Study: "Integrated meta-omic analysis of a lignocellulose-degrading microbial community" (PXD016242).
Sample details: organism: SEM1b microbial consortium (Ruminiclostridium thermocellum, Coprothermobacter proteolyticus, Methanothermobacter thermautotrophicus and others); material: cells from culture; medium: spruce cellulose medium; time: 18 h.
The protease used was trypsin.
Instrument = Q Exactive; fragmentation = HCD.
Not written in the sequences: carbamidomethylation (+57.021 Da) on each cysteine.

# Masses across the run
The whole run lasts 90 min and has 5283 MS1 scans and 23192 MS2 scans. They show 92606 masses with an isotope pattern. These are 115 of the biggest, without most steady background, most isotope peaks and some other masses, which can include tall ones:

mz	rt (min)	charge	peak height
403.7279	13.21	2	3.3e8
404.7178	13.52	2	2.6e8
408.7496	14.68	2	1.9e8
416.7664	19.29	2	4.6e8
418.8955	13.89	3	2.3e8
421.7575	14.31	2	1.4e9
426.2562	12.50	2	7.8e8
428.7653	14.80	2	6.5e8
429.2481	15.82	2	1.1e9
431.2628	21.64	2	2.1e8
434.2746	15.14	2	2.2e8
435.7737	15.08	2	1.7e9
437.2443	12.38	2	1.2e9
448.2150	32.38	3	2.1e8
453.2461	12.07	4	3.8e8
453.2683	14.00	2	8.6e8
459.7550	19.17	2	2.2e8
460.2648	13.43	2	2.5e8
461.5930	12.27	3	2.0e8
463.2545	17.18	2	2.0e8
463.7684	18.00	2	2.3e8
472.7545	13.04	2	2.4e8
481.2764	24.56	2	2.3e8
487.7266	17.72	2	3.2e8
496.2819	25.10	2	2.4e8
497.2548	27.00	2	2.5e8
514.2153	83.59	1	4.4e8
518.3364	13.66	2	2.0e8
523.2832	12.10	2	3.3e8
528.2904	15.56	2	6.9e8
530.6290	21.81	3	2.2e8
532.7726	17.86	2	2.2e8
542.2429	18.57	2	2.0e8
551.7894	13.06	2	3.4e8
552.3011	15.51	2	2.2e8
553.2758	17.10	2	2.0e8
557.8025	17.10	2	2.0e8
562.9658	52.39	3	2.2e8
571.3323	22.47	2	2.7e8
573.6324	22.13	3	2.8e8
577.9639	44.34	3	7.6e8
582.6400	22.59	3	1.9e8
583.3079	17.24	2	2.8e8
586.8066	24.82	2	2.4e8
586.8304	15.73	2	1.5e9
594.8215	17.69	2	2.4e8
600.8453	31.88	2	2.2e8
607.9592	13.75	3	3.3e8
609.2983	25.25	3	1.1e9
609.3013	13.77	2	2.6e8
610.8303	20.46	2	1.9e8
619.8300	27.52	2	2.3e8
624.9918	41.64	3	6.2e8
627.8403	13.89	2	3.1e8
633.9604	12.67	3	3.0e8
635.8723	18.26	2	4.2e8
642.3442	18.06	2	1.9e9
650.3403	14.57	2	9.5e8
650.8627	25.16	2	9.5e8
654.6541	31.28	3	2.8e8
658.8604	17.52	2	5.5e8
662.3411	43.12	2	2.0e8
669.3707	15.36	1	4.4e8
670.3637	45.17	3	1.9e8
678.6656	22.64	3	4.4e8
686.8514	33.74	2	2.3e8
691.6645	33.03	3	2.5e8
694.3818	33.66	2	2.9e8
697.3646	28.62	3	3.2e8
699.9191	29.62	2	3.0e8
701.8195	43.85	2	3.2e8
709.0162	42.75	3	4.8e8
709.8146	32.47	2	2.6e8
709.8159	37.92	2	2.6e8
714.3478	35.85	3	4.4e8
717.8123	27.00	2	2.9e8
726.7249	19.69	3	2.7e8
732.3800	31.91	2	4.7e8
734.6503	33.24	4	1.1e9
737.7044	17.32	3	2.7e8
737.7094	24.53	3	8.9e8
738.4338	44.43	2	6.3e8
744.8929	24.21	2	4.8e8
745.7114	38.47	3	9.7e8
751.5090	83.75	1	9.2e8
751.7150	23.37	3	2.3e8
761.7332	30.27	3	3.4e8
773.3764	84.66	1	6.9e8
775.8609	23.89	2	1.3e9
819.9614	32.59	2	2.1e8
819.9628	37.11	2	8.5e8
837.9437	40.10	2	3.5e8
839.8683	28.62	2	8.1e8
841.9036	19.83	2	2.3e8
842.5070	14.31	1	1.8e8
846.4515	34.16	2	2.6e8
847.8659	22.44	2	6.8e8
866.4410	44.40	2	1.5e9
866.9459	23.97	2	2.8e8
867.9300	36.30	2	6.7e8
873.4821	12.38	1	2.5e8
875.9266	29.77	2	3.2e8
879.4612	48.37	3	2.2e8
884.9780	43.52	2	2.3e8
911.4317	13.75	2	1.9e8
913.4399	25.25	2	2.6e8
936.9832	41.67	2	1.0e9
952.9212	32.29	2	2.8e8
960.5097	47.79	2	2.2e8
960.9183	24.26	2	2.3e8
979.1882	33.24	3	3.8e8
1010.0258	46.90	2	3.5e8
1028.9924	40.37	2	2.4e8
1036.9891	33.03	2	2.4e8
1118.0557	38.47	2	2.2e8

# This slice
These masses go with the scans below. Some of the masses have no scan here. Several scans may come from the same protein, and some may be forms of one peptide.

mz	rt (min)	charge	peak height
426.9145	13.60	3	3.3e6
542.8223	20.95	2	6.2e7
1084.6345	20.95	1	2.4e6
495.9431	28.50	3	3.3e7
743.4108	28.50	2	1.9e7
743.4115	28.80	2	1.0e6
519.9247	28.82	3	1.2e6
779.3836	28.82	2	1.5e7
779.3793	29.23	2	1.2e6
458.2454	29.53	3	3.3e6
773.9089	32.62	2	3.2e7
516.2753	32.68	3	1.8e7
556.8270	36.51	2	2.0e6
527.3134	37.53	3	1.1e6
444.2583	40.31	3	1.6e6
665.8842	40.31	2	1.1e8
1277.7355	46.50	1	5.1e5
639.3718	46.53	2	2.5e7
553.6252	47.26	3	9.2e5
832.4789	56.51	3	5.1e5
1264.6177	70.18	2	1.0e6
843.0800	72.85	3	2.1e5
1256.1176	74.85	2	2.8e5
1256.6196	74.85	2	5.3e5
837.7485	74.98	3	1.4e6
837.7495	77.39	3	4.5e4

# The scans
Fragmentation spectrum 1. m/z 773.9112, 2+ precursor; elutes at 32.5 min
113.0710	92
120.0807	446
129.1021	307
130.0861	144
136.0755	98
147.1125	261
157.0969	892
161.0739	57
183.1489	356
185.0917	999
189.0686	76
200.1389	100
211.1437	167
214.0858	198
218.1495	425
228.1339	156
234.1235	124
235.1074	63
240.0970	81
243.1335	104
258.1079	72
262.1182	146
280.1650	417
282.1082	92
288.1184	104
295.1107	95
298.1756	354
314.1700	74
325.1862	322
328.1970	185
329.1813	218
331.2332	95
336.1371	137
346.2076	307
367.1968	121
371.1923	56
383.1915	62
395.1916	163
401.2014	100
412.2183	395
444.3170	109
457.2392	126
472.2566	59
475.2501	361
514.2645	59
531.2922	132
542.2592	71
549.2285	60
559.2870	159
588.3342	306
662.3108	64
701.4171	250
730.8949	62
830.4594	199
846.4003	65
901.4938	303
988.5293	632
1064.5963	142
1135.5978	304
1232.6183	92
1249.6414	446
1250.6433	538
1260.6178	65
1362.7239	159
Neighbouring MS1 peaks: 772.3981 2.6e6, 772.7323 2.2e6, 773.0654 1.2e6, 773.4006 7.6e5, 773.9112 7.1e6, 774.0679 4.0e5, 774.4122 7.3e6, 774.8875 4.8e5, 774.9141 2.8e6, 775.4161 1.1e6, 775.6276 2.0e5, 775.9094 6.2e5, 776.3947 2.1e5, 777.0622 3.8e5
Peptide candidates:
  SPINFSAELLEQAK | 99%
Ions assigned:
ion	m/z
Imm-F	120.0807
y1-H2O	129.1021
y1-NH3	130.0861
y1	147.1125
a2	157.0969
int PI-CO	183.1489
b2	185.0917
y2-H2O	200.1389
int PI	211.1437
y2	218.1495
int IN	228.1339
int NF-CO	234.1235
int FS	235.1074
int EQ-H2O	240.0970
int EL	243.1335
int EQ	258.1079
int NF	262.1182
b3-H2O	280.1650
int SAE	288.1184
b3	298.1756
int AEL	314.1700
int PIN	325.1862
y3-H2O	328.1970
y3-NH3	329.1813
y3	346.2076
int LEQ	371.1923
b4-NH3	395.1916
int SAEL	401.2014
b4	412.2183
y4-H2O	457.2392
int PINF	472.2566
y4	475.2501
a5	531.2922
b5-NH3	542.2592
b5	559.2870
y5	588.3342
y6	701.4171
y7	830.4594
b8	846.4003
y8	901.4938
y9	988.5293
y10	1135.5978
y11-NH3	1232.6183
y11	1249.6414
y11+i	1250.6433
y12	1362.7239
Probable co-eluting peptide: GMFM[Oxidation]YNTEILIAK, charge 2, m/z 773.89; its peaks: b2 189.0686, y3 331.2332, b3 336.1371, y4 444.3170, y9 1064.5963

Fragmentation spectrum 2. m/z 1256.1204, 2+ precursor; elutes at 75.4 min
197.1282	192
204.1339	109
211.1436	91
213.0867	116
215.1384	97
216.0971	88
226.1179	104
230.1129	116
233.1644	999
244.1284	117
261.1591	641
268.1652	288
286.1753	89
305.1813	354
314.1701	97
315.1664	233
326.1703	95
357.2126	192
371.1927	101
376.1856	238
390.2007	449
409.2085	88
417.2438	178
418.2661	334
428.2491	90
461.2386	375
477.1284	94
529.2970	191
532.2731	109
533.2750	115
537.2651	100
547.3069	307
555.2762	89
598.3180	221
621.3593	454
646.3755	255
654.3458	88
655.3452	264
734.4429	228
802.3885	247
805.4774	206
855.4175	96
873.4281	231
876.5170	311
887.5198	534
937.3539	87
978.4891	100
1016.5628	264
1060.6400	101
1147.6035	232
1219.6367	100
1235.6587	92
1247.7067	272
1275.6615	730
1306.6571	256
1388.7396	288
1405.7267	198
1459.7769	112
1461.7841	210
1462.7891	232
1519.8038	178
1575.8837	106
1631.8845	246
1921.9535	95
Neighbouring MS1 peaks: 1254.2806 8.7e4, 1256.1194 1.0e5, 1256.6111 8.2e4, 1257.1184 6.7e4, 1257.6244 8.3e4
Peptide candidates:
  FIEAMDDDINTADAIAAIFDIVK | 90%
Ions assigned:
ion	m/z
a2	233.1644
b2	261.1591
int IEA	314.1701
int ADAI	371.1927
int IFD	376.1856
b3	390.2007
b4	461.2386
int MDDD	477.1284
y5	621.3593
y6	734.4429
y7	805.4774
y8	876.5170
b8	937.3539
y10	1060.6400
y14	1461.7841
y14+i	1462.7891

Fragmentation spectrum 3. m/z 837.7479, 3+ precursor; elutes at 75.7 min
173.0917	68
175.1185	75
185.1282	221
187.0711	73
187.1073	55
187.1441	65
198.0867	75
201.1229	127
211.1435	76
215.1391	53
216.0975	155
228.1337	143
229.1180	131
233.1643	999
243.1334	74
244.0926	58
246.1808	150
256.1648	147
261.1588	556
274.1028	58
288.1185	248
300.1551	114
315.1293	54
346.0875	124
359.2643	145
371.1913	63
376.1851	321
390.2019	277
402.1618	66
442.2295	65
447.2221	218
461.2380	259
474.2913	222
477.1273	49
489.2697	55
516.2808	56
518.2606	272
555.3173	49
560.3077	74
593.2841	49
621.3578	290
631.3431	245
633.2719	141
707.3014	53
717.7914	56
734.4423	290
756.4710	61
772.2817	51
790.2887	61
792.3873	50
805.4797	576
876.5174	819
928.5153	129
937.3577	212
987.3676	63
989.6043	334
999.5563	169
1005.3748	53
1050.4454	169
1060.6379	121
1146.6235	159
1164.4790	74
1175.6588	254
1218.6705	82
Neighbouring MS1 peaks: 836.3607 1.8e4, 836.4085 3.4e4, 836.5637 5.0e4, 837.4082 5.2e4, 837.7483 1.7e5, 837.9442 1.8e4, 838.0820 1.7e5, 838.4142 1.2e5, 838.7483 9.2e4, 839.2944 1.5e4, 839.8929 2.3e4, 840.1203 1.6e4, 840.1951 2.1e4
The same neutral mass as scan 2, at another charge and at about the same time. Shared peaks include that scan's b3, b4, b8, y5, y6, y7, y8 and y10.
Peptide candidates:
  FIEAMDDDINTADAIAAIFDIVK | 99%
Ions assigned:
ion	m/z
int TA	173.0917
int AI	185.1282
int AD	187.0711
int NT-H2O	198.0867
int DI-CO	201.1229
int IE-CO	215.1391
int NT	216.0975
int IN	228.1337
int DI	229.1180
a2	233.1643
int IE	243.1334
y2	246.1808
int AIA	256.1648
b2	261.1588
int TAD	288.1185
int DAI	300.1551
int DDD	346.0875
y3	359.2643
int ADAI	371.1913
int IFD	376.1851
b3	390.2019
int NTAD	402.1618
int AIFD	447.2221
b4	461.2380
y4	474.2913
int MDDD	477.1273
int IFDI	489.2697
y5	621.3578
b6	707.3014
y6	734.4423
y7	805.4797
y8	876.5174
b8	937.3577
y9	989.6043
b9	1050.4454
y10	1060.6379
b10	1164.4790
y11	1175.6588

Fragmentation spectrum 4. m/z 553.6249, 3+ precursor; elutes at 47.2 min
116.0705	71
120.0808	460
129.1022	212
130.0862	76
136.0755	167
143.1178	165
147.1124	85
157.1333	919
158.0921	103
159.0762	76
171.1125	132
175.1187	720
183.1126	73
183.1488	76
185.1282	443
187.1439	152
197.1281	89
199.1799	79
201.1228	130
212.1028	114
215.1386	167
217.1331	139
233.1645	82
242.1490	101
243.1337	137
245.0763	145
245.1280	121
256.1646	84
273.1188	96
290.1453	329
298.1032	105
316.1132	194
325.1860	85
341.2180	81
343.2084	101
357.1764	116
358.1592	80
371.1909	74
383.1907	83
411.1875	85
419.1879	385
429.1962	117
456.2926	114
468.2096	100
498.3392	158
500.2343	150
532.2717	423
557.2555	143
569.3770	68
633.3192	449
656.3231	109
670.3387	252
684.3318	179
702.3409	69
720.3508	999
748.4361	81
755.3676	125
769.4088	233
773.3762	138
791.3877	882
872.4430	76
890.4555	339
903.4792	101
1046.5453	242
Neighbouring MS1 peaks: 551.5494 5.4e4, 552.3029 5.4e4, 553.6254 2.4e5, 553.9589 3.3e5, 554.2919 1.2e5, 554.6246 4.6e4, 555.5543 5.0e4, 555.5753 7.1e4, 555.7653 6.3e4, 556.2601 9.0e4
Peptide candidates:
  ALEDAIGVVASTLEDR | 50%
  ALEDAIGVVASTIEDR | 50%
Leucine and isoleucine cannot be told apart here.
Ions assigned (first sequence):
ion	m/z
int IG-CO	143.1178
a2	157.1333
y1-NH3	158.0921
int AS	159.0762
int IG	171.1125
y1	175.1187
b2	185.1282
int TL-CO	187.1439
int TL-H2O	197.1281
int TL	215.1386
int AIG	242.1490
int LE	243.1337
int ED	245.0763
int GVV	256.1646
y2-NH3	273.1188
y2	290.1453
int EDA-H2O	298.1032
int EDA	316.1132
int AIGV	341.2180
int DAIG	357.1764
int LED	358.1592
b4-H2O	411.1875
y3	419.1879
b4	429.1962
b5	500.2343
y4	532.2717
y5	633.3192
b7	670.3387
y6-H2O	702.3409
y6	720.3508
b8	769.4088
y7-H2O	773.3762
y7	791.3877
y8-H2O	872.4430
y8	890.4555
y10	1046.5453

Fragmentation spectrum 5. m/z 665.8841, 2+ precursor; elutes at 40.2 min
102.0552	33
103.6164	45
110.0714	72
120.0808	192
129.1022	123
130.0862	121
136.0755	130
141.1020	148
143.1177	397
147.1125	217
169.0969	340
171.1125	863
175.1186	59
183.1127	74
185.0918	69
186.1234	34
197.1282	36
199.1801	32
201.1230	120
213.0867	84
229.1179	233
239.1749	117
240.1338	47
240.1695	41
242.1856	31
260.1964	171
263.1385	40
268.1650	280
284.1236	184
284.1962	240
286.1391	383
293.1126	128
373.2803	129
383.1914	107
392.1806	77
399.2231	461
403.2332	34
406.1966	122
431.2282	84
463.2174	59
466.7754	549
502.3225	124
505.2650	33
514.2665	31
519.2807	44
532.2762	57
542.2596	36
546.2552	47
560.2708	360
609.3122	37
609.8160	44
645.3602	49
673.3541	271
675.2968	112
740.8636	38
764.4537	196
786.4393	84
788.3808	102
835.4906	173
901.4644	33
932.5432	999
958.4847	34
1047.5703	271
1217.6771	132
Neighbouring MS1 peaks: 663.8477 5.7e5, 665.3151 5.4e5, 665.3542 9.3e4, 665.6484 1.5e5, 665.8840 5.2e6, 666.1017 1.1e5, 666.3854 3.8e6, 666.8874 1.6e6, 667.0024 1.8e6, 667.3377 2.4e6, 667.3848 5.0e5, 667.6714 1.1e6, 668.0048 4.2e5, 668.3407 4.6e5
Peptide candidates:
  LGLDPAVYEILK | 99%
Ions assigned:
ion	m/z
Imm-E	102.0552
y1-H2O	129.1022
y1-NH3	130.0862
Imm-Y	136.0755
int PA-CO	141.1020
a2	143.1177
y1	147.1125
int PA	169.0969
b2	171.1125
int DP-CO	185.0918
int LD-CO	201.1230
int DP	213.0867
int LD	229.1179
y2-H2O	242.1856
y2	260.1964
int VY	263.1385
int PAV	268.1650
int DPA	284.1236
b3	284.1962
int GLD	286.1391
int YE	293.1126
y3	373.2803
int GLDP	383.1914
int VYE	392.1806
b4	399.2231
int YEI	406.1966
int PAVY	431.2282
int AVYE	463.2174
y8²⁺	466.7754
y4	502.3225
int VYEI	505.2650
int YEIL	519.2807
int PAVYE	560.2708
int PAVYEI	673.3541
y6	764.4537
y7	835.4906
y8	932.5432
b9	958.4847
y9	1047.5703
y11	1217.6771

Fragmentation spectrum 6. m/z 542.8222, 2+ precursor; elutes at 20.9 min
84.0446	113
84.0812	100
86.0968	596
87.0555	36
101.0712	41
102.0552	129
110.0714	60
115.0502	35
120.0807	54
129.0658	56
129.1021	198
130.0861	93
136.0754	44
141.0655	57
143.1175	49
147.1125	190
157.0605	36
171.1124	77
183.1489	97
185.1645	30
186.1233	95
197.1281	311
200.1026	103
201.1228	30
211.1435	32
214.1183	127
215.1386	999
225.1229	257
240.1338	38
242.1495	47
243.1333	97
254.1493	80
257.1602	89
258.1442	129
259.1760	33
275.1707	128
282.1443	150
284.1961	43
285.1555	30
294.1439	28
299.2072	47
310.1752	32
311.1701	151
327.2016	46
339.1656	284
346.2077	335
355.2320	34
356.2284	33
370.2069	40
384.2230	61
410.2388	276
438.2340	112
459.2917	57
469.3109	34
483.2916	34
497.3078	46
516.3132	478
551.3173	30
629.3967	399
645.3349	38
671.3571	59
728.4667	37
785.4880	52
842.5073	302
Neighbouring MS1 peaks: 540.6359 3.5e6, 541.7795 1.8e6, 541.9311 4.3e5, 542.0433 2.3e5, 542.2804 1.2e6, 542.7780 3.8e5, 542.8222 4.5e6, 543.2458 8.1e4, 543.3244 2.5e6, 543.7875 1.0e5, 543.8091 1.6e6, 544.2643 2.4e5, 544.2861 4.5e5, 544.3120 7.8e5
Peptide candidates:
  ELGGVLGIAQK | 99%
Ions assigned:
ion	m/z
Imm-E-H2O	84.0446
Imm-K-NH3	84.0812
Imm-L/I	86.0968
int GG-CO	87.0555
Imm-Q	101.0712
a1	102.0552
int GG	115.0502
y1-H2O	129.1021
y1-NH3	130.0861
int LG-CO	143.1175
y1	147.1125
int LG	171.1124
int AQ	200.1026
int GGV	214.1183
a2	215.1386
b2-H2O	225.1229
int GIA	242.1495
b2	243.1333
y2-H2O	257.1602
y2-NH3	258.1442
y2	275.1707
b3-H2O	282.1443
int LGI	284.1961
int LGGV	327.2016
b4-H2O	339.1656
y3	346.2077
int LGIA	355.2320
int GIAQ	370.2069
b5-H2O	438.2340
y4	459.2917
y5	516.3132
b6-H2O	551.3173
y6	629.3967
y7	728.4667
y8	785.4880
y9	842.5073

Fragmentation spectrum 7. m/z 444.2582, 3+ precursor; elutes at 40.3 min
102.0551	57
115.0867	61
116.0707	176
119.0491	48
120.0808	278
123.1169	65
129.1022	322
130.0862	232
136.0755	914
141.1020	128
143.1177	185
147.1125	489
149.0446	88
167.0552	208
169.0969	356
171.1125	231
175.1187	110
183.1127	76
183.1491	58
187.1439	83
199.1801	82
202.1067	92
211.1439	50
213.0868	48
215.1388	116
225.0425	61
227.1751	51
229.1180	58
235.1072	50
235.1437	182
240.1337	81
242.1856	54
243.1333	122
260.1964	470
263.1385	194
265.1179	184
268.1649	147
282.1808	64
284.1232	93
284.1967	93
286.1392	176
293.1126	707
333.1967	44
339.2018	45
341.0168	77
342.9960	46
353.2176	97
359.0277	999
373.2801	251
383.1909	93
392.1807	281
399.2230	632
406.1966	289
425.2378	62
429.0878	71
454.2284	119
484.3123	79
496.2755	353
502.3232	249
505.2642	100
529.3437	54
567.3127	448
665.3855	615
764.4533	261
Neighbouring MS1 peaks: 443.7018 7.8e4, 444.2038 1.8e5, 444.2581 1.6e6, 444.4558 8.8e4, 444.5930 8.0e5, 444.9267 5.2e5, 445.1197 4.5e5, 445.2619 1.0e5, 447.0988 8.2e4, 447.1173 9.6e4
Same neutral mass as scan 5, at another charge and at about the same time. Shared peaks include scan 5's b2, b3, b4, y1, y2, y3, y4 and y6.
Peptide candidates:
  LGLDPAVYEILK | 99%
Ions assigned:
ion	m/z
Imm-E	102.0551
y1-H2O	129.1022
y1-NH3	130.0862
Imm-Y	136.0755
int PA-CO	141.1020
a2	143.1177
y1	147.1125
int PA	169.0969
b2	171.1125
y3²⁺	187.1439
int IL-CO	199.1801
int DP	213.0868
int EI-CO	215.1388
int IL	227.1751
int LD	229.1180
int VY-CO	235.1437
y2-H2O	242.1856
int EI	243.1333
y2	260.1964
int VY	263.1385
int YE-CO	265.1179
int PAV	268.1649
int DPA	284.1232
b3	284.1967
int GLD	286.1392
int YE	293.1126
y5²⁺	333.1967
y3	373.2801
int GLDP	383.1909
int VYE	392.1807
b4	399.2230
int YEI	406.1966
y4-H2O	484.3123
b5	496.2755
y4	502.3232
int VYEI	505.2642
b6	567.3127
y5	665.3855
y6	764.4533

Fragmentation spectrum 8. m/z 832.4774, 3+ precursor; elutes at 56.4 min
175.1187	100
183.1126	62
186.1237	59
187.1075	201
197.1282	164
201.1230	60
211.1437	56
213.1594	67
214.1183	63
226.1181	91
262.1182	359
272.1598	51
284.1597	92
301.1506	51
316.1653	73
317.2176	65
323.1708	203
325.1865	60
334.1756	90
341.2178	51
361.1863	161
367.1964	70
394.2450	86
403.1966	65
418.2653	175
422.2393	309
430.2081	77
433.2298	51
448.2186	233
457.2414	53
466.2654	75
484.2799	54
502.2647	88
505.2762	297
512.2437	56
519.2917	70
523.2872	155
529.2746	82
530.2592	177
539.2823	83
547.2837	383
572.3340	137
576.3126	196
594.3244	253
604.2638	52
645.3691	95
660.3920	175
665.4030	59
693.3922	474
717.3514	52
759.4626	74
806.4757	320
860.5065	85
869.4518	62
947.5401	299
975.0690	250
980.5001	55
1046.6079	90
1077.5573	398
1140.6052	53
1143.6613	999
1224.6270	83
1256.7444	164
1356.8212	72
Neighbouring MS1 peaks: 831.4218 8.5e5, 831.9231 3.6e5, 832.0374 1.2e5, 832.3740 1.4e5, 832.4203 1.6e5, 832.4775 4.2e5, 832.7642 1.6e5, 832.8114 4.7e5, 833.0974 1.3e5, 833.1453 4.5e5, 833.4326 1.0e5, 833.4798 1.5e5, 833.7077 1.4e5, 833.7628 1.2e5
Peptide candidates:
  SVFNVPPQVTAVLPVSTVLETGIK | 99%
Ions assigned:
ion	m/z
int NV-CO	186.1237
b2	187.1075
int VP	197.1282
y4-NH3²⁺	201.1230
int LP	211.1437
int VL	213.1594
int NV	214.1183
int PQ	226.1181
int FN	262.1182
int VTA	272.1598
int PVS	284.1597
b3-H2O	316.1653
y3	317.2176
int PPQ	323.1708
int PQV	325.1865
b3	334.1756
int VFN	361.1863
y4	418.2653
int VPPQ	422.2393
b4-H2O	430.2081
b4	448.2186
int PVSTV	484.2799
a5	519.2917
int PPQVT	523.2872
b5-H2O	529.2746
b5-NH3	530.2592
b5	547.2837
y11²⁺	572.3340
int PPQVTA	594.3244
y6	660.3920
y7	759.4626
y8	860.5065
b8	869.4518
y9	947.5401
y19²⁺	975.0690
y10	1046.6079
b11	1140.6052
y11	1143.6613
y12	1256.7444

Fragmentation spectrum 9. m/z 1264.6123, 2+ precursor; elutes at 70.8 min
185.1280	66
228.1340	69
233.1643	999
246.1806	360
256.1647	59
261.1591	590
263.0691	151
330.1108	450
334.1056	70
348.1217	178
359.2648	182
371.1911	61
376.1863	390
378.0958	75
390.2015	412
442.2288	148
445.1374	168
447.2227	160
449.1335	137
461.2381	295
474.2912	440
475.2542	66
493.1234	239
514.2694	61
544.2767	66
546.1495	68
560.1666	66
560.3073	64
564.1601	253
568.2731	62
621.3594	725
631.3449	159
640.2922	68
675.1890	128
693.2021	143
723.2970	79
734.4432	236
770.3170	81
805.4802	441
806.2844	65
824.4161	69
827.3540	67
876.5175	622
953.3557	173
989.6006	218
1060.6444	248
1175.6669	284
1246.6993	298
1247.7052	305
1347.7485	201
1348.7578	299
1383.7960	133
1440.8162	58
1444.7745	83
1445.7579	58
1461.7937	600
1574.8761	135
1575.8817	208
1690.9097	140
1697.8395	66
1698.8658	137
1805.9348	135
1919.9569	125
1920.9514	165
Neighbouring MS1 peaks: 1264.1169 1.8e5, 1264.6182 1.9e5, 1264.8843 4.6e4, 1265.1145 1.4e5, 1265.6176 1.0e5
Peptide candidates:
  FIEAM[Oxidation]DDDINTADAIAAIFDIVK as its M+1 isotope | 85%
Ions assigned:
ion	m/z
int AI	185.1280
int IN	228.1340
a2	233.1643
y2	246.1806
int AIA	256.1647
b2	261.1591
int M[Oxidation]D	263.0691
int EAM[Oxidation]-H2O	330.1108
int AM[Oxidation]D	334.1056
int EAM[Oxidation]	348.1217
y3	359.2648
int ADAI	371.1911
int IFD	376.1863
int M[Oxidation]DD	378.0958
b3	390.2015
int AIFD	447.2227
int AM[Oxidation]DD	449.1335
b4	461.2381
y4	474.2912
int FDIV	475.2542
int M[Oxidation]DDD	493.1234
b5-CH4SO	544.2767
y5	621.3594
b6	723.2970
y6	734.4432
y7	805.4802
y8	876.5175
b8	953.3557
y9	989.6006
y10	1060.6444
y11	1175.6669
y12	1246.6993
y12+i	1247.7052
y13	1347.7485
y13+i	1348.7578
y14-NH3	1444.7745
y14	1461.7937
y15	1574.8761
y15+i	1575.8817
y18	1919.9569
y18+i	1920.9514

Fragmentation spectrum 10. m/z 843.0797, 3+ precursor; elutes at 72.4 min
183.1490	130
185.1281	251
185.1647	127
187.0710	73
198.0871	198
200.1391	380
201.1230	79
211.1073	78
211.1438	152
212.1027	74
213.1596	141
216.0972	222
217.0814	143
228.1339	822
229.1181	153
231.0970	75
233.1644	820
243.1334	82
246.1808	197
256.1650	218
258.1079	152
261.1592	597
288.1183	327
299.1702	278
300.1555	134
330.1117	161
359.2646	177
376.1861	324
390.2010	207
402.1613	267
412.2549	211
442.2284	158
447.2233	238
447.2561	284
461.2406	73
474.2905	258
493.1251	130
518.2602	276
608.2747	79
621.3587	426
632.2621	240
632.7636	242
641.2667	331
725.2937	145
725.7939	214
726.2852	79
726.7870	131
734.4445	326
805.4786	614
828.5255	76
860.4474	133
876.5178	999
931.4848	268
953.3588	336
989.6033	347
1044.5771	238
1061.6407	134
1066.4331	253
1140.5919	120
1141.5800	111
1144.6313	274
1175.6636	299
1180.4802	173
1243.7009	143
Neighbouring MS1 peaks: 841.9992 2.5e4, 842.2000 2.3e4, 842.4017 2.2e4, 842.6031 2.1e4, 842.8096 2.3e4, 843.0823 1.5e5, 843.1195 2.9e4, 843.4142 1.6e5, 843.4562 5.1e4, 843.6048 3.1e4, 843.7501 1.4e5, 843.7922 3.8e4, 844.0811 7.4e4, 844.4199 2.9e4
Against scan 2, this peptide measures about 15.99 Da heavier. Shared peaks include that scan's b2, b3, b4, y5, y6, y7 and y8. Shifted by that mass: scan 2's b8 to 953.3588.
Peptide candidates:
  FIEAM[Oxidation]DDDINTADAIAAIFDIVK | 99%
Ions assigned:
ion	m/z
int AI	185.1281
int IV-CO	185.1647
int AD	187.0710
int NT-H2O	198.0871
int IN-CO	200.1391
int DI-CO	201.1230
int IV	213.1596
int NT	216.0972
int IN	228.1339
int DI	229.1181
a2	233.1644
int IE	243.1334
y2	246.1808
int AIA	256.1650
int ADA	258.1079
b2	261.1592
int TAD	288.1183
int DAI	300.1555
y3	359.2646
int IFD	376.1861
b3	390.2010
int NTAD	402.1613
int AIFD	447.2233
b4	461.2406
y4	474.2905
int M[Oxidation]DDD	493.1251
b5	608.2747
y5	621.3587
y6	734.4445
y7	805.4786
y8	876.5178
b8	953.3588
y9	989.6033
b9	1066.4331
y11	1175.6636
b10	1180.4802

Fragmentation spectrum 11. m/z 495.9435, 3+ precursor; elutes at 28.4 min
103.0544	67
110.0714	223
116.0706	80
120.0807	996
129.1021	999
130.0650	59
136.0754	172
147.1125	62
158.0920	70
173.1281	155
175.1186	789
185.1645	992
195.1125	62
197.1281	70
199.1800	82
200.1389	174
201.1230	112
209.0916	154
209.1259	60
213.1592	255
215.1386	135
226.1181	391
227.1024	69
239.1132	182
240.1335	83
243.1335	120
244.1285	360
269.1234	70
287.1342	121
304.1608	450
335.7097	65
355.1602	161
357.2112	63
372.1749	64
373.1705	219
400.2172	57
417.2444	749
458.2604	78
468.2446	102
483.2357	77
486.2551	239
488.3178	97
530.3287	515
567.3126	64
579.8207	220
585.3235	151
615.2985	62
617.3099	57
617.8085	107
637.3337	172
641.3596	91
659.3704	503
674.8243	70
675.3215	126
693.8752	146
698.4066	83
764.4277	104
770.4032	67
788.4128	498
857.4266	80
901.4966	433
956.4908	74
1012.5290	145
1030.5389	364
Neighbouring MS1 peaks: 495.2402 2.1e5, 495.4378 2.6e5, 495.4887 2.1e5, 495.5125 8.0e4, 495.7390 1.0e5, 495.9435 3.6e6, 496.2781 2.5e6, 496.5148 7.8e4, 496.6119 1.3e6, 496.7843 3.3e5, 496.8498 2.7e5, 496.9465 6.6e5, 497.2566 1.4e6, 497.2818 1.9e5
Peptide candidates:
  VLDKEIEELIER | 99%
Ions assigned:
ion	m/z
y1-NH3	158.0920
y1	175.1186
a2	185.1645
y3²⁺	209.1259
b2	213.1592
int EI-CO	215.1386
int EI	243.1335
int DK	244.1285
y2-NH3	287.1342
y2	304.1608
int DKE-H2O	355.1602
int LDK	357.2112
int EIE	372.1749
int DKE	373.1705
y3-NH3	400.2172
y3	417.2444
int LDKE	486.2551
y4	530.3287
b5-H2O	567.3126
y9²⁺	579.8207
b5	585.3235
y10²⁺	637.3337
y5-H2O	641.3596
y5	659.3704
y11²⁺	693.8752
b6	698.4066
y6-H2O	770.4032
y6	788.4128
y7	901.4966
b8	956.4908
y8-H2O	1012.5290
y8	1030.5389

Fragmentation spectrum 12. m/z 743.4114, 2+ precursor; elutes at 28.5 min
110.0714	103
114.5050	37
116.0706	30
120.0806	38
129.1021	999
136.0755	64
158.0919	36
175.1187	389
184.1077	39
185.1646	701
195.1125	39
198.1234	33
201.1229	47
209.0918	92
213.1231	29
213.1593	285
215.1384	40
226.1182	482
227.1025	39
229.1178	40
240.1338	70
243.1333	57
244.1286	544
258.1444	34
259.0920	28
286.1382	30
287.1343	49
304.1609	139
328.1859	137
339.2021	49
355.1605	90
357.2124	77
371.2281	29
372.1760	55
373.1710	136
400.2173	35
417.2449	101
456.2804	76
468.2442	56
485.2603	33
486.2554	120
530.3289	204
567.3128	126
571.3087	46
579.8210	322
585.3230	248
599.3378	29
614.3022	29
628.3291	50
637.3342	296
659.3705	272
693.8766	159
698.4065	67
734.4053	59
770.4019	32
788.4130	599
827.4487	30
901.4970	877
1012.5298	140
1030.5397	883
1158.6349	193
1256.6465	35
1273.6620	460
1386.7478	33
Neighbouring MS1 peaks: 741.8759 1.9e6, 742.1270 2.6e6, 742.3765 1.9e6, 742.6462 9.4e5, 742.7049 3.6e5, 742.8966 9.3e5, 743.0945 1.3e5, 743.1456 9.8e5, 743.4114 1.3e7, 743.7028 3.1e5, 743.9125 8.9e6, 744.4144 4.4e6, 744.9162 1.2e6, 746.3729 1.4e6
The same neutral mass as scan 11, at another charge and at about the same time. The peaks in common include scan 11's y4, y5, y6, y7, y8, y9²⁺, y10²⁺ and y11²⁺.
Peptide candidates:
  VLDKEIEELIER | 99%
Ions assigned:
ion	m/z
y1-NH3	158.0919
y1	175.1187
a2	185.1646
int LD-CO	201.1229
b2	213.1593
int EI-CO	215.1384
int LD	229.1178
int KE-H2O	240.1338
int EI	243.1333
int DK	244.1286
int KE	258.1444
int EE	259.0920
y2-NH3	287.1343
y2	304.1609
b3	328.1859
int DKE-H2O	355.1605
int LDK	357.2124
int KEI	371.2281
int EIE	372.1760
int DKE	373.1710
y3-NH3	400.2173
y3	417.2449
b4	456.2804
int IEEL	485.2603
int LDKE	486.2554
y4	530.3289
b5-H2O	567.3128
y9-NH3²⁺	571.3087
y9²⁺	579.8210
b5	585.3230
y10-H2O²⁺	628.3291
y10²⁺	637.3342
y5	659.3705
y11²⁺	693.8766
b6	698.4065
p-H2O²⁺	734.4053
y6-H2O	770.4019
y6	788.4130
b7	827.4487
y7	901.4970
y8-H2O	1012.5298
y8	1030.5397
y9	1158.6349
y10	1273.6620
y11	1386.7478

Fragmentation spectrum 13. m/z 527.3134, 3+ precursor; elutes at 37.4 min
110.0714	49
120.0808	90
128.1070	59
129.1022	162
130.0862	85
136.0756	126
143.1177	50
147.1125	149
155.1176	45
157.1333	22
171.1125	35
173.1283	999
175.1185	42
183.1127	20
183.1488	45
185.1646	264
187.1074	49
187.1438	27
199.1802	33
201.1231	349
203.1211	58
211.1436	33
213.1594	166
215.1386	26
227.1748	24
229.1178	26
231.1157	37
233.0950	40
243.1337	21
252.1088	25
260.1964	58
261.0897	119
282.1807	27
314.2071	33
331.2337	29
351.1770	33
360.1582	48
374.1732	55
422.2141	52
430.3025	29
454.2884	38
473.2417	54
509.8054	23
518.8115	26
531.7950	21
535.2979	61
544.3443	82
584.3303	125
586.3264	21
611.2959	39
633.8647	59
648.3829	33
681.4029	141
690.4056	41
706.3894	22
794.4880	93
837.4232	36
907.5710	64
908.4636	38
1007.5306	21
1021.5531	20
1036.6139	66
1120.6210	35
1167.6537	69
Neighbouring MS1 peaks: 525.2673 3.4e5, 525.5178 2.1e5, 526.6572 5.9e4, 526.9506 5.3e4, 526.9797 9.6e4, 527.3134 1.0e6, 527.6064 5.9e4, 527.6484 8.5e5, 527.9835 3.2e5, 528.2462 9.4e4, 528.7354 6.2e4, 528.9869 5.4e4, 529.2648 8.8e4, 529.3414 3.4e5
Peptide candidates:
  TVLVMELIHNVAIK | 99%
Ions assigned:
ion	m/z
Imm-H	110.0714
y1-H2O	129.1022
y1-NH3	130.0862
int VA-CO	143.1177
y1	147.1125
int VA	171.1125
a2	173.1283
b2-H2O	183.1127
int VL-CO	185.1646
int LI-CO	199.1802
b2	201.1231
int VM-CO	203.1211
int VL	213.1594
int EL-CO	215.1386
int LI	227.1748
int VM	231.1157
int ME-CO	233.0950
int EL	243.1337
int HN	252.1088
y2	260.1964
int ME	261.0897
b3	314.2071
y3	331.2337
int HNV	351.1770
int VME	360.1582
int MEL	374.1732
int HNVA	422.2141
y4	430.3025
y8²⁺	454.2884
int LVME	473.2417
y9-H2O²⁺	509.8054
y9²⁺	518.8115
y5	544.3443
y10²⁺	584.3303
y11²⁺	633.8647
y6	681.4029
y12²⁺	690.4056
y7	794.4880
y8	907.5710
y9	1036.6139
y10	1167.6537

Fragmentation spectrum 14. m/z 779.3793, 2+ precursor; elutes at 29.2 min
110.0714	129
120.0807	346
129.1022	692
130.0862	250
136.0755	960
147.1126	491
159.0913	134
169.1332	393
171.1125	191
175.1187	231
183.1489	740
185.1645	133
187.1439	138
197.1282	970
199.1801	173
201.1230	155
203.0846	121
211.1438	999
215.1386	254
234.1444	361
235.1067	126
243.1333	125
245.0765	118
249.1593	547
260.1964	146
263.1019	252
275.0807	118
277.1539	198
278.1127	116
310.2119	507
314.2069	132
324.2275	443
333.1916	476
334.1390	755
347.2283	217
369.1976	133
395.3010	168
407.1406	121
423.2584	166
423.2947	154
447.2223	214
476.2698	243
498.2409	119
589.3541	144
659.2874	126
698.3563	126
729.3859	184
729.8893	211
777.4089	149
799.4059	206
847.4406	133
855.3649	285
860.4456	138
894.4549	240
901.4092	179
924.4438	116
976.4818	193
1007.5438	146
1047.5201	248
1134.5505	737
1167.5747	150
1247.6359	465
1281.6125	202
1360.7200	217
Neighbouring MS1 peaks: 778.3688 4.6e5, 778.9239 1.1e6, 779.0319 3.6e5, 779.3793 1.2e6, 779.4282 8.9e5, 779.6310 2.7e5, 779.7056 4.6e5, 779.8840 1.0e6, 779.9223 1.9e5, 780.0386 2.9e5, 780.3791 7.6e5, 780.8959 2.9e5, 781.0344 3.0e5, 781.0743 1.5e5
Peptide candidates:
  IYNCLDNLEYLK | 90%
Ions assigned:
ion	m/z
y1-H2O	129.1022
y1-NH3	130.0862
Imm-Y	136.0755
y1	147.1126
a2	249.1593
y2	260.1964
b2	277.1539
y3	423.2584
y7	894.4549
y8	1007.5438
y9	1167.5747
y10	1281.6125

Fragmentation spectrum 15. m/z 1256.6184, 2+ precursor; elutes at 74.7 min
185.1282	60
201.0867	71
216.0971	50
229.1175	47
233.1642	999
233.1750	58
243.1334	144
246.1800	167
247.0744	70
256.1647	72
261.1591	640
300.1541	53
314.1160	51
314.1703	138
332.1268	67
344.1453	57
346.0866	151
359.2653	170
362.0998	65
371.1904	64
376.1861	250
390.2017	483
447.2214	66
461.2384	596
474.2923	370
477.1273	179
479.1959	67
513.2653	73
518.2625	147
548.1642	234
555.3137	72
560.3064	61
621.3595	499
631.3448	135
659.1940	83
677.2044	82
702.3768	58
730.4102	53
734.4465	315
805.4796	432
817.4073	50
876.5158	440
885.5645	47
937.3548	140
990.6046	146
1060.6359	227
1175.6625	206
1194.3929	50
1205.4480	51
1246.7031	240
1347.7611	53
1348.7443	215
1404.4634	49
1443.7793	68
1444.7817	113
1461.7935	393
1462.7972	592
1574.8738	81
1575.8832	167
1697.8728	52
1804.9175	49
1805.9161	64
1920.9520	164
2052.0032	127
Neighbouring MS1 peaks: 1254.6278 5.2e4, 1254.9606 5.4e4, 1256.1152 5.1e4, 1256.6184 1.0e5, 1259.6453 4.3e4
Peptide candidates:
  FIEAMDDDINTADAIAAIFDIVK as its M+1 isotope | 70%
  FIEAMDDDIN[Deamidated]TADAIAAIFDIVK | 10%
Either deamidation, or the instrument picked a heavier isotope.
Ions assigned (first sequence):
ion	m/z
int AI	185.1282
int EA	201.0867
int NT	216.0971
int DI	229.1175
a2	233.1642
int IE	243.1334
y2	246.1800
int MD	247.0744
int AIA	256.1647
b2	261.1591
int DAI	300.1541
int EAM-H2O	314.1160
int IEA	314.1703
int EAM	332.1268
int DDI	344.1453
int DDD	346.0866
y3	359.2653
int MDD	362.0998
int ADAI	371.1904
int IFD	376.1861
b3	390.2017
int AIFD	447.2214
b4	461.2384
y4	474.2923
int MDDD	477.1273
y5	621.3595
y6	734.4465
y7	805.4796
y8	876.5158
b8	937.3548
y10	1060.6359
y11	1175.6625
y12	1246.7031
y13	1347.7611
y14-H2O	1443.7793
y14-H2O+i	1444.7817
y14	1461.7935
y14+i	1462.7972
y15	1574.8738
y15+i	1575.8832
y17	1804.9175
y17+i	1805.9161

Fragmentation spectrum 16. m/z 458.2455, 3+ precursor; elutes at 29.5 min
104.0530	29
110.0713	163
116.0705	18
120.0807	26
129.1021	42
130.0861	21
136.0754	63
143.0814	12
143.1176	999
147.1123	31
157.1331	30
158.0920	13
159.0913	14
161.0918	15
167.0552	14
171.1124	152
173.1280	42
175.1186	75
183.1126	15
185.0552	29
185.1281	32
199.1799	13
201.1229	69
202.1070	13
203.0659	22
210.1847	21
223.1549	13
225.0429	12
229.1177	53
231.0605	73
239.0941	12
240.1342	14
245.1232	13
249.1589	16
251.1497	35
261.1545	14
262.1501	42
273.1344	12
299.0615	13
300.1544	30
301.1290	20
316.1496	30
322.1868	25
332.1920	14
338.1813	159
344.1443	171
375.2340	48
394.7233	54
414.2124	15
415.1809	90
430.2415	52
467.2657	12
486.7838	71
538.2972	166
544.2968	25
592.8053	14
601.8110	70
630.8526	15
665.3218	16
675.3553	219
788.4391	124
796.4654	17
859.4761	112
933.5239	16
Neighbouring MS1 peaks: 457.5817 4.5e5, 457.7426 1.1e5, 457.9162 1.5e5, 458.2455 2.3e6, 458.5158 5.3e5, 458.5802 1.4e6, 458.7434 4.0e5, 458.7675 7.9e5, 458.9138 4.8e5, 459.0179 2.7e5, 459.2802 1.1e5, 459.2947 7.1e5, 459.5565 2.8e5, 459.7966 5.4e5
Peptide candidates:
  GIDDLALHYLSR | 99%
Ions assigned:
ion	m/z
Imm-H	110.0713
Imm-Y	136.0754
a2	143.1176
int LA-CO	157.1331
y1-NH3	158.0920
b2	171.1124
int LS-CO	173.1280
y1	175.1186
int LS-H2O	183.1126
int LA	185.1281
int LS	201.1229
int DD-CO	203.0659
int LH-CO	223.1549
int ID	229.1177
int DD	231.0605
y2-NH3	245.1232
int LH	251.1497
y2	262.1501
int HY-CO	273.1344
int DLA	300.1544
int HY	301.1290
int ALH	322.1868
y5²⁺	338.1813
int IDD	344.1443
y3	375.2340
y6²⁺	394.7233
int LHY	414.2124
int DDLA	415.1809
y7²⁺	430.2415
y8²⁺	486.7838
y4	538.2972
y9²⁺	544.2968
y10-H2O²⁺	592.8053
y10²⁺	601.8110
y5	675.3553
y6	788.4391
y7	859.4761
Probable co-eluting peptide: LGISTVEVVHTILHAGGK, charge 4, m/z 458.52; its peaks: y1 147.1123, y3 261.1545, y4 332.1920, y8 796.4654, y9 933.5239

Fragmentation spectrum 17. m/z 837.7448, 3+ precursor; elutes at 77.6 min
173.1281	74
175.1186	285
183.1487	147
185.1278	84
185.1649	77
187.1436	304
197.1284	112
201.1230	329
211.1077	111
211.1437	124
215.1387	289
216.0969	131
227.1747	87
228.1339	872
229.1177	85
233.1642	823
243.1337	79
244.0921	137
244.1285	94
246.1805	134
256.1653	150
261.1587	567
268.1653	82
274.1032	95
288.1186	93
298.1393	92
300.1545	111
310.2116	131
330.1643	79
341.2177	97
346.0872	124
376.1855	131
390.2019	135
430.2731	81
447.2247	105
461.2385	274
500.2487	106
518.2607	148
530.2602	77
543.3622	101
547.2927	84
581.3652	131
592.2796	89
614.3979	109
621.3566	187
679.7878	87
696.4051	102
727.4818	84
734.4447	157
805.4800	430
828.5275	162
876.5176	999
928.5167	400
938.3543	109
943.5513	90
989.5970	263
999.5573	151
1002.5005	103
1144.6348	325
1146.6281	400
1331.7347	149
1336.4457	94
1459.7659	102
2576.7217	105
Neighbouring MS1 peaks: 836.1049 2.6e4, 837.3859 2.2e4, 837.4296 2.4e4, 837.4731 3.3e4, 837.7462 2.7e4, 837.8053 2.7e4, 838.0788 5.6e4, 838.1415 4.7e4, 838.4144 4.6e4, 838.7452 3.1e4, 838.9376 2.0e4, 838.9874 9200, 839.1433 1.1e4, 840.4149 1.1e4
The same precursor as scan 3, but 2 min later. Recurring here: scan 3's b3, b4, y2, y5, y6, y7, y8 and y9.
Peptide candidates:
  FIEAMDDDINTADAIAAIFDIVK | 90%
Ions assigned:
ion	m/z
a2	233.1642
y2	246.1805
int AIA	256.1653
b2	261.1587
int TAD	288.1186
int DAI	300.1545
int DDD	346.0872
int IFD	376.1855
b3	390.2019
int AIFD	447.2247
b4	461.2385
b5	592.2796
y5	621.3566
y6	734.4447
y7	805.4800
y8	876.5176
y9	989.5970

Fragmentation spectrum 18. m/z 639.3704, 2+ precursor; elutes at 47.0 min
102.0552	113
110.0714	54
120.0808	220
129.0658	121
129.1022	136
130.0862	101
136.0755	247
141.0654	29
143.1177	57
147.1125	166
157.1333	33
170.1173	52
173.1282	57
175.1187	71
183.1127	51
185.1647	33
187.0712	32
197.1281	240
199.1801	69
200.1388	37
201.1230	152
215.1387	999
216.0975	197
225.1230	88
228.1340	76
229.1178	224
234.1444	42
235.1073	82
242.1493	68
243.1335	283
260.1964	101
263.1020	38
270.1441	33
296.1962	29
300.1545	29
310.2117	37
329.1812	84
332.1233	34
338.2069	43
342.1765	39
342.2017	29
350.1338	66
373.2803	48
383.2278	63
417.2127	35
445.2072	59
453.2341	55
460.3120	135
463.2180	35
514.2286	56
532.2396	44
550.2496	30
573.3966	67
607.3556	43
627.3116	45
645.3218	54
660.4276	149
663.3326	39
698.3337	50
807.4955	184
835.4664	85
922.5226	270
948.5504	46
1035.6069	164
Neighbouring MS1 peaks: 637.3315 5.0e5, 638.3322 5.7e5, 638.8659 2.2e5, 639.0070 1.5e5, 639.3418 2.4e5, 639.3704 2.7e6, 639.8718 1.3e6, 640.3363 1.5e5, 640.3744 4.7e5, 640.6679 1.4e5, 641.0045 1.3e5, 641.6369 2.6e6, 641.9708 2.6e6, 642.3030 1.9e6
Peptide candidates:
  EIIDFSLSLIK | 99%
Ions assigned:
ion	m/z
a1	102.0552
Imm-F	120.0808
y1-H2O	129.1022
y1-NH3	130.0862
y1	147.1125
int SL-CO	173.1282
int SL-H2O	183.1127
int SL	201.1230
a2	215.1387
b2-H2O	225.1230
int ID	229.1178
int FS	235.1073
b2	243.1335
y2	260.1964
int DF	263.1020
int DFS-H2O	332.1233
b3-H2O	338.2069
int IID	342.2017
int DFS	350.1338
y3	373.2803
b4-H2O	453.2341
y4	460.3120
int IDFS	463.2180
y5	573.3966
y6	660.4276
y7	807.4955
y8	922.5226
y9	1035.6069

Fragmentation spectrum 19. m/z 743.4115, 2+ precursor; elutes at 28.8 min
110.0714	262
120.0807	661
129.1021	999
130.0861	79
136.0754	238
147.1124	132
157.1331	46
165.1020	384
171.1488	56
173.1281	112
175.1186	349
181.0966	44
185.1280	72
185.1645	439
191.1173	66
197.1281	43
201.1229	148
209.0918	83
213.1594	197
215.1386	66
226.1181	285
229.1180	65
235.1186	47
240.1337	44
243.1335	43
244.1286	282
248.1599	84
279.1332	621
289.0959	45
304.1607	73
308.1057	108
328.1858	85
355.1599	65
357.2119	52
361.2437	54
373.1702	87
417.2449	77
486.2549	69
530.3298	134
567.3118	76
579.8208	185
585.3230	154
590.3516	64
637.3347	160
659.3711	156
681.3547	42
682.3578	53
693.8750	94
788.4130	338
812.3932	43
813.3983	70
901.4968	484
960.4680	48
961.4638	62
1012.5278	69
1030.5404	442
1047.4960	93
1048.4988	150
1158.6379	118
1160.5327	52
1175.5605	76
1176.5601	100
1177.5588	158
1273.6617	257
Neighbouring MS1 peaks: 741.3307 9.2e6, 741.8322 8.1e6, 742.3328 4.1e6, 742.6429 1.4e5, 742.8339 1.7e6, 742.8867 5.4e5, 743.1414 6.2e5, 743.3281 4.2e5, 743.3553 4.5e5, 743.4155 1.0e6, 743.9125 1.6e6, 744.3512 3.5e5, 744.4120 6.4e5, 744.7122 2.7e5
The same precursor as scan 12 and at about the same time. The peaks in common include that scan's y6, y7, y8, y9, y9²⁺, y10, y10²⁺ and y11²⁺.
Peptide candidates:
  VLDKEIEELIER | 99%
Ions assigned:
ion	m/z
y1	175.1186
a2	185.1645
b2	213.1594
y2	304.1607
b3	328.1858
int DKE-H2O	355.1599
int LDK	357.2119
int DKE	373.1702
y3	417.2449
int LDKE	486.2549
y4	530.3298
b5-H2O	567.3118
y9²⁺	579.8208
b5	585.3230
y10²⁺	637.3347
y5	659.3711
y11²⁺	693.8750
y6	788.4130
y7	901.4968
y8-H2O	1012.5278
y8	1030.5404
y9	1158.6379
y10	1273.6617

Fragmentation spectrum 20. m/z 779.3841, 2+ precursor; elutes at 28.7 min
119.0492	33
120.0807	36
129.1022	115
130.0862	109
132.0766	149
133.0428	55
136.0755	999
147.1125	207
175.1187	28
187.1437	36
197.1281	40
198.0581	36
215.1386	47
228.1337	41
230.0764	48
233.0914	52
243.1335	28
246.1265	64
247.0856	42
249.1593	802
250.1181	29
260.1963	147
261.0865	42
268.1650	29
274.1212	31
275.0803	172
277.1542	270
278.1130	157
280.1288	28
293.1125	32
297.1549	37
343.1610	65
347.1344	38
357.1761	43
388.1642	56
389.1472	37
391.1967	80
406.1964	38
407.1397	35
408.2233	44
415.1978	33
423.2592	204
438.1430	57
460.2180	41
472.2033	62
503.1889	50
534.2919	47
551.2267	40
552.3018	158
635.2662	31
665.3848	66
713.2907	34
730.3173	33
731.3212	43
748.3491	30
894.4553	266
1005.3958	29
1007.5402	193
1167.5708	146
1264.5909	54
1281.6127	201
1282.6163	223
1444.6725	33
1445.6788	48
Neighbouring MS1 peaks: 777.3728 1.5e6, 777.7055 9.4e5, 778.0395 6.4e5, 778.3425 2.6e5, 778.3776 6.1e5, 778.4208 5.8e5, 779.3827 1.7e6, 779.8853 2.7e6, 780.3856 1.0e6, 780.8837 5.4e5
Same precursor as scan 14. Shared peaks include scan 14's b2, y1, y2, y3, y7, y8, y9 and y10.
Peptide candidates:
  IYNCLDNLEYLK | 99%
Ions assigned:
ion	m/z
y1-H2O	129.1022
y1-NH3	130.0862
Imm-C(cam)	133.0428
Imm-Y	136.0755
y1	147.1125
int LE-CO	215.1386
int NL	228.1337
int DN	230.0764
int LE	243.1335
int CL-CO	246.1265
int NC-CO	247.0856
a2	249.1593
int YN-CO	250.1181
y2	260.1963
int CL	274.1212
int NC	275.0803
b2	277.1542
int YN	278.1130
int EY	293.1125
int LDN	343.1610
int NLE	357.1761
int NCL	388.1642
int CLD	389.1472
b3	391.1967
int LEY	406.1964
y3	423.2592
int YNC	438.1430
int DNLE	472.2033
int NCLD	503.1889
y4-H2O	534.2919
b4	551.2267
y4	552.3018
y5	665.3848
y7	894.4553
y8	1007.5402
y9	1167.5708
y10-NH3	1264.5909
y10	1281.6127
y10+i	1282.6163
y11	1444.6725
y11+i	1445.6788

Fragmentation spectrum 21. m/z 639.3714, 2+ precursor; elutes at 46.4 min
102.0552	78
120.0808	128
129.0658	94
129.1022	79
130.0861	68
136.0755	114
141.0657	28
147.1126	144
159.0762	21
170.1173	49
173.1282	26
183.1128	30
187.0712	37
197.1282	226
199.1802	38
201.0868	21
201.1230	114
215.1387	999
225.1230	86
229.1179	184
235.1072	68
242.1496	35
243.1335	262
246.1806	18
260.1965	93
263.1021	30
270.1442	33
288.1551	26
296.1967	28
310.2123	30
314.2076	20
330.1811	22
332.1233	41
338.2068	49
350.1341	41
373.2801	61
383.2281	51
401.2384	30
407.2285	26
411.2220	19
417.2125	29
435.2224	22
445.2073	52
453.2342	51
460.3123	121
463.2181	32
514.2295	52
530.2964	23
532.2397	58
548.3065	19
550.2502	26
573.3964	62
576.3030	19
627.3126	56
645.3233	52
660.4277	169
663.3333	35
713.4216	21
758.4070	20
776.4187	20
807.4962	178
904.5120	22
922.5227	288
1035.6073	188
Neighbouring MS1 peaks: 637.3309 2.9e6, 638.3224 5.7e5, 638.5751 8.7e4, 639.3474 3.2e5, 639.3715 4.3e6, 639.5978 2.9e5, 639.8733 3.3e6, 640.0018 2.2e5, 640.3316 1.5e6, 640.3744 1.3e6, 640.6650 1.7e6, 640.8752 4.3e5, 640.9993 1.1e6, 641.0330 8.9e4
The same precursor as scan 18. The peaks in common include that scan's y2, y3, y4, y5, y6, y7, y8 and y9.
Peptide candidates:
  EIIDFSLSLIK | 99%
Ions assigned:
ion	m/z
a1	102.0552
Imm-F	120.0808
y1-H2O	129.1022
y1-NH3	130.0861
y1	147.1126
int SL-CO	173.1282
int SL-H2O	183.1128
int SL	201.1230
a2	215.1387
b2-H2O	225.1230
int ID	229.1179
int FS	235.1072
b2	243.1335
y2	260.1965
int DF	263.1021
int SLS-H2O	270.1442
int SLS	288.1551
int LSL-H2O	296.1967
int LSL	314.2076
int DFS-H2O	332.1233
b3-H2O	338.2068
int DFS	350.1341
y3	373.2801
int SLSL	401.2384
int FSLS	435.2224
b4-H2O	453.2342
y4	460.3123
int IDFS	463.2181
y5	573.3964
y6	660.4277
y7	807.4962
y8-H2O	904.5120
y8	922.5227
y9	1035.6073

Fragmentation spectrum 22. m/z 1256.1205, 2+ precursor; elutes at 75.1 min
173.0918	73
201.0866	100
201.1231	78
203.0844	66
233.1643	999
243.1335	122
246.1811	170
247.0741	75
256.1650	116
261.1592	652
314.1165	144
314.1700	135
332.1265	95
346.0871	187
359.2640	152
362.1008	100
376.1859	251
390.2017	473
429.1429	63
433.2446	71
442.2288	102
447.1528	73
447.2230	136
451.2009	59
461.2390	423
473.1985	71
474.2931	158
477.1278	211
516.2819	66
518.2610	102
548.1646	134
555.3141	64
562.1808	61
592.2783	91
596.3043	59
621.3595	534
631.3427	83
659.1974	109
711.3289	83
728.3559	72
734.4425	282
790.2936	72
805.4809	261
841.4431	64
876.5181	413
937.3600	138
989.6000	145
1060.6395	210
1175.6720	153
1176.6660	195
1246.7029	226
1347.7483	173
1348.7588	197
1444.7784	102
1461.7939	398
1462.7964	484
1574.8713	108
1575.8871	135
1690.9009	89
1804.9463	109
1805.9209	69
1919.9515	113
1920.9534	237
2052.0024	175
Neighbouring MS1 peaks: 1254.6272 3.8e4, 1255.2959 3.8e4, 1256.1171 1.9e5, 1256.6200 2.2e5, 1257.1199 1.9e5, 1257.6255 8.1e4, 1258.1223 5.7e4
The same precursor as scan 2 and at about the same time. The peaks in common include that scan's b4, b8, y5, y6, y7, y8, y10 and y14.
Peptide candidates:
  FIEAMDDDINTADAIAAIFDIVK | 99%
Ions assigned:
ion	m/z
int TA	173.0918
int EA	201.0866
int AM	203.0844
a2	233.1643
int IE	243.1335
y2	246.1811
int MD	247.0741
int AIA	256.1650
b2	261.1592
int EAM-H2O	314.1165
int IEA	314.1700
int EAM	332.1265
int DDD	346.0871
y3	359.2640
int MDD	362.1008
int IFD	376.1859
b3	390.2017
a4	433.2446
int EAMD	447.1528
int AIFD	447.2230
b4	461.2390
y4	474.2931
int MDDD	477.1278
b5	592.2783
y5	621.3595
y6	734.4425
y7	805.4809
y8	876.5181
b8	937.3600
y9	989.6000
y10	1060.6395
y11	1175.6720
y11+i	1176.6660
y12	1246.7029
y13	1347.7483
y13+i	1348.7588
y14-NH3	1444.7784
y14	1461.7939
y14+i	1462.7964
y15	1574.8713
y15+i	1575.8871
y17	1804.9463
y18	1919.9515
y18+i	1920.9534

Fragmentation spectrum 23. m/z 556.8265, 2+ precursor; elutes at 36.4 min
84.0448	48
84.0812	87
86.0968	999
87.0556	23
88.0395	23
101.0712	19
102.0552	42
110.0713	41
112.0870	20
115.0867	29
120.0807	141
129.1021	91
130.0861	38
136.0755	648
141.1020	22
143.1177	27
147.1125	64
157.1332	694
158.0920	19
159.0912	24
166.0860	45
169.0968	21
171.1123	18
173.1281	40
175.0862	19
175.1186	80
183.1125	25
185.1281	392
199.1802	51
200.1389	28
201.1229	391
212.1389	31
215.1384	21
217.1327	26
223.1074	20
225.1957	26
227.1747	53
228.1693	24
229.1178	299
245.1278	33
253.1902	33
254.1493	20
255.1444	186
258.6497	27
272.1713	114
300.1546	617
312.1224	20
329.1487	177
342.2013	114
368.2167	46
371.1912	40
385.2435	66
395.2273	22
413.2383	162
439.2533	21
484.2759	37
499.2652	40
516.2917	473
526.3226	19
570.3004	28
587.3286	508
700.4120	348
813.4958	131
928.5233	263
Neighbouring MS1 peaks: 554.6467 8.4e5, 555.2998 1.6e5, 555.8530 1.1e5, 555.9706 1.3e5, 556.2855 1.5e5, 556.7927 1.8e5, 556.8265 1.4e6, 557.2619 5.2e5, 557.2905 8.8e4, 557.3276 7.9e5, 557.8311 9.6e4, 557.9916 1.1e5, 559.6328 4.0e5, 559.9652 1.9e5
Peptide candidates:
  ALDLLAPFPR | 99%
Ions assigned:
ion	m/z
Imm-L/I	86.0968
Imm-D	88.0395
Imm-R-NH3	112.0870
Imm-F	120.0807
int AP-CO	141.1020
a2	157.1332
y1-NH3	158.0920
int AP	169.0968
y1	175.1186
b2	185.1281
int LL-CO	199.1802
int LD-CO	201.1229
int PF-CO	217.1327
int LL	227.1747
int LD	229.1178
int PF	245.1278
y2-NH3	255.1444
y2	272.1713
b3	300.1546
int LDL	342.2013
a4	385.2435
b4-H2O	395.2273
b4	413.2383
y4-NH3	499.2652
y4	516.2917
b5	526.3226
y5-NH3	570.3004
y5	587.3286
y6	700.4120
y7	813.4958
y8	928.5233

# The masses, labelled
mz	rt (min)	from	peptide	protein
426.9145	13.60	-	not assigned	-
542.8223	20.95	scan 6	ELGGVLGIAQK	cysS
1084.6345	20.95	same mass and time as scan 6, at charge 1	ELGGVLGIAQK	cysS
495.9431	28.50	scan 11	VLDKEIEELIER	cysS
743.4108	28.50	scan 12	VLDKEIEELIER	cysS
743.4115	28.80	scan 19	VLDKEIEELIER	cysS
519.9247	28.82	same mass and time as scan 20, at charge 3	IYNCLDNLEYLK	cysS
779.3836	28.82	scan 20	IYNCLDNLEYLK	cysS
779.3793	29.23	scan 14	IYNCLDNLEYLK	cysS
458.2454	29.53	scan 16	GIDDLALHYLSR	thsA
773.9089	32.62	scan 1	SPINFSAELLEQAK	cysS
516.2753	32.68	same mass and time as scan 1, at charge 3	SPINFSAELLEQAK	cysS
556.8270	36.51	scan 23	ALDLLAPFPR	atpD
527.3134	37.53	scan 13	TVLVMELIHNVAIK	atpD
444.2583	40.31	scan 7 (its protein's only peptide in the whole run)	LGLDPAVYEILK	Glutamate dehydrogenase (A0A1H2QD09) (rests on one peptide)
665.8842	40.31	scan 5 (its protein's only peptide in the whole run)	LGLDPAVYEILK	Glutamate dehydrogenase (A0A1H2QD09) (rests on one peptide)
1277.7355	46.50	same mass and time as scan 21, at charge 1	EIIDFSLSLIK	cysS
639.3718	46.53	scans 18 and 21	EIIDFSLSLIK	cysS
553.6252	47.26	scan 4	ALEDAIGVVASTLEDR (I or L uncertain)	thsA
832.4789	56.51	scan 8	SVFNVPPQVTAVLPVSTVLETGIK	atpD
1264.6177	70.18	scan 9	FIEAM[Oxidation]DDDINTADAIAAIFDIVK as its M+1 isotope	cysS
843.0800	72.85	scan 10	FIEAM[Oxidation]DDDINTADAIAAIFDIVK	cysS
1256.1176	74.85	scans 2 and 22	FIEAMDDDINTADAIAAIFDIVK	cysS
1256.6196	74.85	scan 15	FIEAMDDDINTADAIAAIFDIVK as its M+1 isotope (uncertain)	cysS, if the peptide is right
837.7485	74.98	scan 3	FIEAMDDDINTADAIAAIFDIVK	cysS
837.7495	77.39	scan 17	FIEAMDDDINTADAIAAIFDIVK	cysS

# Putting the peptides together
- Scans 1, 2, 3, 6, 9, 10, 11, 12, 14, 17, 18, 19, 20, 21 and 22: 6 peptides of Cysteine--tRNA ligase (cysS, A3DH43, Acetivibrio thermocellus). These scans cover residues 298-311, 317-328, 354-376, 391-412 and 417-428 of its 468 residues. Scan 15 may belong here too.
- Scans 4 and 16: 2 peptides of Thermosome subunit alpha (thsA, O26320, Methanothermobacter thermautotrophicus). These scans cover residues 289-300 and 383-398 of its 542 residues.
- Scans 8, 13 and 23: 3 peptides of ATP synthase subunit beta (atpD, B5Y831, Coprothermobacter proteolyticus). These scans cover residues 102-135 and 150-163 of its 451 residues.